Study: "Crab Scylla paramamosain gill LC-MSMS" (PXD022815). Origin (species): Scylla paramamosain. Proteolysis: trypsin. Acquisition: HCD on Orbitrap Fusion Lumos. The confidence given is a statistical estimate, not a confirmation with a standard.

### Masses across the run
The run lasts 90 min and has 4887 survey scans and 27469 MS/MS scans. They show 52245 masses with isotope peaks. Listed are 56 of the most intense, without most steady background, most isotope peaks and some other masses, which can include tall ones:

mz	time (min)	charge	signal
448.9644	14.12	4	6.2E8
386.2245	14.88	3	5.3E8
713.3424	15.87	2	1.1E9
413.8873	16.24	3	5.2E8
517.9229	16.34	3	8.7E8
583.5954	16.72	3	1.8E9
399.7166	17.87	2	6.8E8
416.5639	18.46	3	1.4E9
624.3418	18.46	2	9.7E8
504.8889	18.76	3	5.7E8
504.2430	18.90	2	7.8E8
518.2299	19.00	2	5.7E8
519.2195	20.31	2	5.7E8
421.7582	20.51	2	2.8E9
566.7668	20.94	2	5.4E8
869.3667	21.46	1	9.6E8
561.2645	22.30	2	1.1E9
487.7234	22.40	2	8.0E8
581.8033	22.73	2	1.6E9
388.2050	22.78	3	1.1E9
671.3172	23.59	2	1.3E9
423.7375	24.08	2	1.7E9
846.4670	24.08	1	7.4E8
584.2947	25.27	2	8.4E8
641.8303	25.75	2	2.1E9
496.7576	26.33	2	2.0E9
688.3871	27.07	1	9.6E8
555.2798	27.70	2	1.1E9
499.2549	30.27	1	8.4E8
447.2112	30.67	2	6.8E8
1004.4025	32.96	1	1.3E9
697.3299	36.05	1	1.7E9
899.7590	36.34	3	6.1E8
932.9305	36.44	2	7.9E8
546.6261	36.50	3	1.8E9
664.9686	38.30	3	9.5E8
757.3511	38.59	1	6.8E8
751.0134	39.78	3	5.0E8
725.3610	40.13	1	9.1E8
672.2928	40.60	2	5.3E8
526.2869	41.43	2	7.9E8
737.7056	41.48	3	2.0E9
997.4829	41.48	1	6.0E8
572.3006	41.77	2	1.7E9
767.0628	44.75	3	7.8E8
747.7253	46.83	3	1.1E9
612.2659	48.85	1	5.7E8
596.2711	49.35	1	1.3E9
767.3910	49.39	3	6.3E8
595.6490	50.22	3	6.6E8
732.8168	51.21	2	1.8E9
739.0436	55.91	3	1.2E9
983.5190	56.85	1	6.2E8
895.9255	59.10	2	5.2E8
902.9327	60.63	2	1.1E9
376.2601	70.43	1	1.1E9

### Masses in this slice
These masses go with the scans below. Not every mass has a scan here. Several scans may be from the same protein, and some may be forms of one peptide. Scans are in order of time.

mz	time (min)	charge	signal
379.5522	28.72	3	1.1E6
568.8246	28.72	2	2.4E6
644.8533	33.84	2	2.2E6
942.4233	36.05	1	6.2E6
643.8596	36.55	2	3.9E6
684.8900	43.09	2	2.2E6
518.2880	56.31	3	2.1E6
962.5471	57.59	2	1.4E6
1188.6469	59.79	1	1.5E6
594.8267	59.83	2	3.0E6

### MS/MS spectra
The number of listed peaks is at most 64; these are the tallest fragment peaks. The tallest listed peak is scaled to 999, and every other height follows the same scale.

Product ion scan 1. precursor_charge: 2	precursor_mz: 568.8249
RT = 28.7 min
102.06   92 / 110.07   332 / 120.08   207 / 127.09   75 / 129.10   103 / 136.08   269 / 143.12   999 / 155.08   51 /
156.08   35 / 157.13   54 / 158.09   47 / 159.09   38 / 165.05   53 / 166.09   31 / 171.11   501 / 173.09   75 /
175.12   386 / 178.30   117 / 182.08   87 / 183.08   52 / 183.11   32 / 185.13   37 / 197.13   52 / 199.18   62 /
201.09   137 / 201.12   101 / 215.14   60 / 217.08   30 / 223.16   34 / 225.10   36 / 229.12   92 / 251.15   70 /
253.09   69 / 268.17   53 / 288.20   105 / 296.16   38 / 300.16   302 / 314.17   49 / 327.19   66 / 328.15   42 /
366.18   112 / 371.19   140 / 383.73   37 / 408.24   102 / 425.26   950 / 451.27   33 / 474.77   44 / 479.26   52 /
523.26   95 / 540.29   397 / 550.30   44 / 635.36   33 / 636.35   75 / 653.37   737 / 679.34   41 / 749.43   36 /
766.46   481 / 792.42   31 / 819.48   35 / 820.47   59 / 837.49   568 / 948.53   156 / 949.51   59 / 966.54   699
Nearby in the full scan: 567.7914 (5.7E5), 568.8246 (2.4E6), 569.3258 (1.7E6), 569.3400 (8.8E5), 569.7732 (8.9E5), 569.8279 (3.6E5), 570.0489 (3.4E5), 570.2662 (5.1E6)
Annotation:
m/z 175.12: y1
m/z 288.20: y2
m/z 425.26: y3
m/z 540.29: y4
m/z 653.37: y5
m/z 327.19: y5(2+)
m/z 766.46: y6
m/z 383.73: y6(2+)
m/z 837.49: y7
m/z 966.54: y8
m/z 171.11: b2
m/z 300.16: b3
m/z 371.19: b4
m/z 158.09: y1-NH3
m/z 408.24: y3-NH3
m/z 523.26: y4-NH3
m/z 635.36: y5-H2O
m/z 636.35: y5-NH3
m/z 749.43: y6-NH3
m/z 819.48: y7-H2O
m/z 820.47: y7-NH3
m/z 948.53: y8-H2O
m/z 949.51: y8-NH3
m/z 474.77: y8-H2O(2+)
m/z 143.12: a2
m/z 157.13: internal AI-CO
m/z 173.09: internal EA-CO
m/z 183.08: internal EA-H2O
m/z 185.13: internal AI
m/z 201.09: internal EA
m/z 201.12: internal VE-CO
m/z 223.16: internal HL-CO
m/z 225.10: internal DH-CO
m/z 229.12: internal VE
m/z 251.15: internal HL
m/z 253.09: internal DH
m/z 296.16: internal EAI-H2O
m/z 314.17: internal EAI
m/z 366.18: internal IDH
m/z 479.26: internal IIDH
m/z 102.06: immonium E
m/z 110.07: immonium H
Rank 1: AVEAIIDHLR - 99%
Source protein: Heat shock protein 60 (O3P69_005187, A0AAW0UB63)

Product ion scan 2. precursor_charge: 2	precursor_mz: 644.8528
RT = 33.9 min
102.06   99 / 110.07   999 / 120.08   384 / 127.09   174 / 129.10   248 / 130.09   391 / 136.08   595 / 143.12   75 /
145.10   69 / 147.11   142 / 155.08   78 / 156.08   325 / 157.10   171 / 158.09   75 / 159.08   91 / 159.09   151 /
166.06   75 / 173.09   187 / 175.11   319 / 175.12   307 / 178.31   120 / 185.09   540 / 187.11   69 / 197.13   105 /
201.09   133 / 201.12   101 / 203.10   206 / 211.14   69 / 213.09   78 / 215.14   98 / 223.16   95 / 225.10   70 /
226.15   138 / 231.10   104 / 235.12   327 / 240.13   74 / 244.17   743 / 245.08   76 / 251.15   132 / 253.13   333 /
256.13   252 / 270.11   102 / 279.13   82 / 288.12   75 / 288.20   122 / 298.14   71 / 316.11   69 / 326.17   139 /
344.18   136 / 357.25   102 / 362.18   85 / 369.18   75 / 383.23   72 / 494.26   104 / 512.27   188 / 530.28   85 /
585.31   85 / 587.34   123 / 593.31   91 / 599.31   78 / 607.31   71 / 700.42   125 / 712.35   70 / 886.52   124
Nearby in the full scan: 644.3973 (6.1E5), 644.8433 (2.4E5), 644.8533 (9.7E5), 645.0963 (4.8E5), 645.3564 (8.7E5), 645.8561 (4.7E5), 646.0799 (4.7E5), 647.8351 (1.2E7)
Annotation:
m/z 147.11: y1
m/z 244.17: y2
m/z 357.25: y3
m/z 587.34: y5
m/z 700.42: y6
m/z 886.52: y8
m/z 203.10: b2
m/z 129.10: y1-H2O
m/z 130.09: y1-NH3
m/z 226.15: y2-H2O
m/z 185.09: b2-H2O
m/z 256.13: b3-H2O
m/z 175.11: a2
m/z 270.11: internal AES-H2O
m/z 288.12: internal AES
m/z 326.17: internal ITE-H2O
m/z 344.18: internal ITE
m/z 102.06: immonium E
Rank 1: TTAESVITEIPK - 99%
Source protein: Heat shock protein 60 (O3P69_005187, A0AAW0UB63)

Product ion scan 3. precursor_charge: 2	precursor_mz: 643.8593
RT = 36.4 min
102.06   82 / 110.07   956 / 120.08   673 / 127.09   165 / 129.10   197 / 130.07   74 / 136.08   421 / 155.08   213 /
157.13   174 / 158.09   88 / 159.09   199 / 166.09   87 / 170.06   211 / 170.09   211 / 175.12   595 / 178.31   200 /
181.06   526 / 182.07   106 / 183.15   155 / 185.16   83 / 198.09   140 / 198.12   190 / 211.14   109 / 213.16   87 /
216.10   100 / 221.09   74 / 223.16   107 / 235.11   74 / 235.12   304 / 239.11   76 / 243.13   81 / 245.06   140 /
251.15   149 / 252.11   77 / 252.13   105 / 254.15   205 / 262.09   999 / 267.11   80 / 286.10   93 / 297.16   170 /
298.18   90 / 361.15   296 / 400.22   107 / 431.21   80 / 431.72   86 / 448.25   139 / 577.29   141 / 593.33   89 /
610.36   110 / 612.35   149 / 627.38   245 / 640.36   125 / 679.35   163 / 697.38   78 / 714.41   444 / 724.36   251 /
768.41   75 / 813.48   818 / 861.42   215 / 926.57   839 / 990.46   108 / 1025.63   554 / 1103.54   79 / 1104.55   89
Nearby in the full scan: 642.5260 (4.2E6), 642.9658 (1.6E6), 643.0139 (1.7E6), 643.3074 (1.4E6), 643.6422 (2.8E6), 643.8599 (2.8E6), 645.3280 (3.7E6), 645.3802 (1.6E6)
Annotation:
m/z 175.12: y1
m/z 627.38: y5
m/z 714.41: y6
m/z 813.48: y7
m/z 926.57: y8
m/z 1025.63: y9
m/z 262.09: b2
m/z 361.15: b3
m/z 158.09: y1-NH3
m/z 400.22: y3-NH3
m/z 610.36: y5-NH3
m/z 198.09: b2-CH4SO
m/z 245.06: b2-NH3
m/z 297.16: b3-CH4SO
m/z 298.18: internal SPI
m/z 102.06: immonium E
Rank 1: NM[+15.9949]VIVSPILER - 99%
Source protein: Beta-ureidopropionase (O3P69_006202, A0AAW0U8Z0)

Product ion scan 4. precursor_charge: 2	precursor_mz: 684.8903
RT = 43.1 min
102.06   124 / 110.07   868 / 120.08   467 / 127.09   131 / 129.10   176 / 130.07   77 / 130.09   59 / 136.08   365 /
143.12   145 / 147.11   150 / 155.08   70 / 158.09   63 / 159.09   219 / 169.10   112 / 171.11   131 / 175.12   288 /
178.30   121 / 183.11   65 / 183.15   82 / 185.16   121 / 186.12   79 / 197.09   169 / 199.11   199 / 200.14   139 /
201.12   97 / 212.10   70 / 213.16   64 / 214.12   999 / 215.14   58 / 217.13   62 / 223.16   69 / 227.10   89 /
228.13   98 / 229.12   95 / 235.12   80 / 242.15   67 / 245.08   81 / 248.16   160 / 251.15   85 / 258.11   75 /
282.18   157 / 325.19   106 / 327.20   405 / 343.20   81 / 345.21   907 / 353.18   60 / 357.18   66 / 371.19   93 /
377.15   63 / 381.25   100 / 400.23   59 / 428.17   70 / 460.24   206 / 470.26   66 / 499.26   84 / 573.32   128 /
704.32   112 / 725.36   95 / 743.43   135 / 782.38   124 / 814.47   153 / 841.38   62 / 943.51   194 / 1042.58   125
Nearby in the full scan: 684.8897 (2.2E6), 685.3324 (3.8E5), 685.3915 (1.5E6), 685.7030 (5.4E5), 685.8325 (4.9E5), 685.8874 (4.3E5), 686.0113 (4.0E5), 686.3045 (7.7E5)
Annotation:
m/z 147.11: y1
m/z 248.16: y2
m/z 345.21: y3
m/z 460.24: y4
m/z 573.32: y5
m/z 743.43: y7
m/z 814.47: y8
m/z 943.51: y9
m/z 1042.58: y10
m/z 214.12: b2
m/z 327.20: b3
m/z 129.10: y1-H2O
m/z 130.09: y1-NH3
m/z 197.09: b2-NH3
m/z 186.12: a2
m/z 242.15: internal AGI
m/z 258.11: internal EAG
m/z 357.18: internal VEAG
m/z 371.19: internal EAGI
m/z 102.06: immonium E
Rank 1: VNLVEAGIIDPTK - 99%
Source protein: Heat shock protein 60 (O3P69_005187, A0AAW0UB63)

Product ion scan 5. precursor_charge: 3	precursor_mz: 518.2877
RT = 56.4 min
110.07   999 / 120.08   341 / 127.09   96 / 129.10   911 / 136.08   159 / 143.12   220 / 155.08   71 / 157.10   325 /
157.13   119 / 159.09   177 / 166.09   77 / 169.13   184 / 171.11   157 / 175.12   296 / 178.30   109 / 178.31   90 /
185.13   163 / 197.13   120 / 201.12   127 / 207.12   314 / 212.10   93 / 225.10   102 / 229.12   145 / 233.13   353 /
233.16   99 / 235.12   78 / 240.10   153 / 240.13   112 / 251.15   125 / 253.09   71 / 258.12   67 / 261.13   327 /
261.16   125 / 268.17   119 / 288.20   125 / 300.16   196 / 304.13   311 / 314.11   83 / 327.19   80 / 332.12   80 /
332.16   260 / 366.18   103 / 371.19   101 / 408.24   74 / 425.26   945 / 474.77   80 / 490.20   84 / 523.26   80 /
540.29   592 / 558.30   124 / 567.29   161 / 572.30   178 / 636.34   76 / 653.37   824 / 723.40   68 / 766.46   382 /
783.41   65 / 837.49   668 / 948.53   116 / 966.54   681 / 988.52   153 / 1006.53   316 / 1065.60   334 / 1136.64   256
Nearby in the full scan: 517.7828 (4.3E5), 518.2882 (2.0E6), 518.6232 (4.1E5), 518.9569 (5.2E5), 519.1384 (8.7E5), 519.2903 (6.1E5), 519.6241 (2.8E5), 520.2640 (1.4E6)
Against scan 1, this peptide measures about 416.21 Da heavier. The peaks in common include scan 1's y2, y3, y4, y5, y5(2+), y6, y7 and y8.
Annotation:
m/z 175.12: y1
m/z 288.20: y2
m/z 425.26: y3
m/z 540.29: y4
m/z 653.37: y5
m/z 327.19: y5(2+)
m/z 766.46: y6
m/z 837.49: y7
m/z 966.54: y8
m/z 1065.60: y9
m/z 1136.64: y10
m/z 157.10: b2
m/z 304.13: b3
m/z 408.24: y3-NH3
m/z 523.26: y4-NH3
m/z 636.34: y5-NH3
m/z 948.53: y8-H2O
m/z 474.77: y8-H2O(2+)
m/z 240.13: b3-CH4SO
m/z 723.40: b8-CH4SO
m/z 129.10: a2
m/z 143.12: internal AV-CO
m/z 157.13: internal LA-CO
m/z 171.11: internal AV
m/z 185.13: internal LA
m/z 201.12: internal VE-CO
m/z 225.10: internal DH-CO
m/z 229.12: internal VE
m/z 233.13: internal M[+15.9949]L-CO
m/z 251.15: internal HL
m/z 253.09: internal DH
m/z 261.13: internal M[+15.9949]L
m/z 300.16: internal AVE
m/z 332.16: internal M[+15.9949]LA
m/z 366.18: internal IDH
m/z 371.19: internal AVEA
m/z 110.07: immonium H
Rank 1: GVM[+15.9949]LAVEAIIDHLR - 99%
Source protein: Heat shock protein 60 (O3P69_005187, A0AAW0UB63)

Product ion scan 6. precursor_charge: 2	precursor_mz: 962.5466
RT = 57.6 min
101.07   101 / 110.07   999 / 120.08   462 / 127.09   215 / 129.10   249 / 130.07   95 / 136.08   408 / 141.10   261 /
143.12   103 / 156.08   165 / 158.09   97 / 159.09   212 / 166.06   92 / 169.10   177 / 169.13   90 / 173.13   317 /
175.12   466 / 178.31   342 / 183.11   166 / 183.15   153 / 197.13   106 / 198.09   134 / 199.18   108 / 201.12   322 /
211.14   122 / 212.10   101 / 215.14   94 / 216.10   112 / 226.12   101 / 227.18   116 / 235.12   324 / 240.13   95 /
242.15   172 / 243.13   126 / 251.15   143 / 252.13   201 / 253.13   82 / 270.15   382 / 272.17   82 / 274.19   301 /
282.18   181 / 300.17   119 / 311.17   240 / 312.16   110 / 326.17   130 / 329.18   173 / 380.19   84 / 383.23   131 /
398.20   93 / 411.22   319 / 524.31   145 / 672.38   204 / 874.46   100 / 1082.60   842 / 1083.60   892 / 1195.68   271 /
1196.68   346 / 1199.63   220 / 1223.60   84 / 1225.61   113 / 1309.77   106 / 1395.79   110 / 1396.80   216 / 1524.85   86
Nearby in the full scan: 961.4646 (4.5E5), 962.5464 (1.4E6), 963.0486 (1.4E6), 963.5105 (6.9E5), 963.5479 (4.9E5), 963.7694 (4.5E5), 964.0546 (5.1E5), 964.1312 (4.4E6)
Annotation:
m/z 175.12: y1
m/z 672.38: y6
m/z 1082.60: y10
m/z 1195.68: y11
m/z 1395.79: y13
m/z 201.12: b2
m/z 158.09: y1-NH3
m/z 183.11: b2-H2O
m/z 270.15: b3-H2O
m/z 383.23: b4-H2O
m/z 173.13: a2
m/z 282.18: internal IPA
m/z 311.17: internal SIQ-H2O
m/z 329.18: internal SIQ
m/z 411.22: internal PALE
m/z 524.31: internal PALEI
m/z 101.07: immonium Q
m/z 1083.60: y10 13C
m/z 1196.68: y11 13C
Rank 1: ISSIQSIIPALEIANAQR - 90%
Source protein: Heat shock protein 60 (O3P69_005187, A0AAW0UB63)

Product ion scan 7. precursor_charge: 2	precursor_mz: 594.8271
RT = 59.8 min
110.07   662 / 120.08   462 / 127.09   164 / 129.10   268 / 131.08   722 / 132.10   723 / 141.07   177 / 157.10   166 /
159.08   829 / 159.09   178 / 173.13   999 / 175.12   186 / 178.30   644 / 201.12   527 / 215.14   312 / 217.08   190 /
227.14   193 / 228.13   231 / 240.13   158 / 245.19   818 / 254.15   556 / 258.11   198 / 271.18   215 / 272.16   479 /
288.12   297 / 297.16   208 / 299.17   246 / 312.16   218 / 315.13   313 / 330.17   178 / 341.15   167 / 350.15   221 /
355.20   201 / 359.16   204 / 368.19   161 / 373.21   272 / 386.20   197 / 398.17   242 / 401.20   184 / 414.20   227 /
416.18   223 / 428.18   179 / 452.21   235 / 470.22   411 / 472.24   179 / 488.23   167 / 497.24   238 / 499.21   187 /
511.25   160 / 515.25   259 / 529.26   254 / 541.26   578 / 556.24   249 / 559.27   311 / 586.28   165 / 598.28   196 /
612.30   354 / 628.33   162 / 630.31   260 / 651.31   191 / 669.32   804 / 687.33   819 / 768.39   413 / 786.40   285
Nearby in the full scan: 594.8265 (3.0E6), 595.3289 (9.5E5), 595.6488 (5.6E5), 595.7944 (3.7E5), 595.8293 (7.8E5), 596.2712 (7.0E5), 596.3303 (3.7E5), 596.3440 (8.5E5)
Annotation:
m/z 132.10: y1
m/z 245.19: y2
m/z 159.08: b2
m/z 272.16: b3
m/z 373.21: b4
m/z 488.23: b5
m/z 559.27: b6
m/z 630.31: b7
m/z 687.33: b8
m/z 786.40: b9
m/z 141.07: b2-H2O
m/z 254.15: b3-H2O
m/z 355.20: b4-H2O
m/z 470.22: b5-H2O
m/z 541.26: b6-H2O
m/z 612.30: b7-H2O
m/z 669.32: b8-H2O
m/z 768.39: b9-H2O
m/z 131.08: a2
m/z 129.10: internal GV-CO
m/z 157.10: internal GV
m/z 173.13: internal SL-CO
m/z 201.12: internal SL
m/z 215.14: internal LT
m/z 217.08: internal TD
m/z 228.13: internal AGV
m/z 258.11: internal DAA
m/z 288.12: internal TDA
m/z 299.17: internal AAGV
m/z 312.16: internal LTD-H2O
m/z 315.13: internal DAAG
m/z 330.17: internal LTD
m/z 359.16: internal TDAA
m/z 401.20: internal ALTD
Rank 1: SALTDAAGVASLL - 99%
Source protein: Heat shock protein 60 (O3P69_005187, A0AAW0UB63)

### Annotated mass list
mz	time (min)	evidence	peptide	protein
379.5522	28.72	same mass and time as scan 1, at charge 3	AVEAIIDHLR	Heat shock protein 60 (A0AAW0UB63)
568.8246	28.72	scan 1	AVEAIIDHLR	Heat shock protein 60 (A0AAW0UB63)
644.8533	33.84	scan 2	TTAESVITEIPK	Heat shock protein 60 (A0AAW0UB63)
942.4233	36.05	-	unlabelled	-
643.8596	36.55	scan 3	NM[+15.9949]VIVSPILER	Beta-ureidopropionase (A0AAW0U8Z0)
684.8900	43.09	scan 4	VNLVEAGIIDPTK	Heat shock protein 60 (A0AAW0UB63)
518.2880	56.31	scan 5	GVM[+15.9949]LAVEAIIDHLR	Heat shock protein 60 (A0AAW0UB63)
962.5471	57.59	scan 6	ISSIQSIIPALEIANAQR	Heat shock protein 60 (A0AAW0UB63)
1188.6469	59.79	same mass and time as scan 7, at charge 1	SALTDAAGVASLL	Heat shock protein 60 (A0AAW0UB63)
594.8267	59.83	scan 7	SALTDAAGVASLL	Heat shock protein 60 (A0AAW0UB63)

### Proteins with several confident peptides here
- Scans 1, 2, 4, 5, 6 and 7: 6 peptides of Heat shock protein 60 (O3P69_005187, A0AAW0UB63). These scans cover residues 195-208, 303-320, 563-575 and 579-603 of its 629 residues.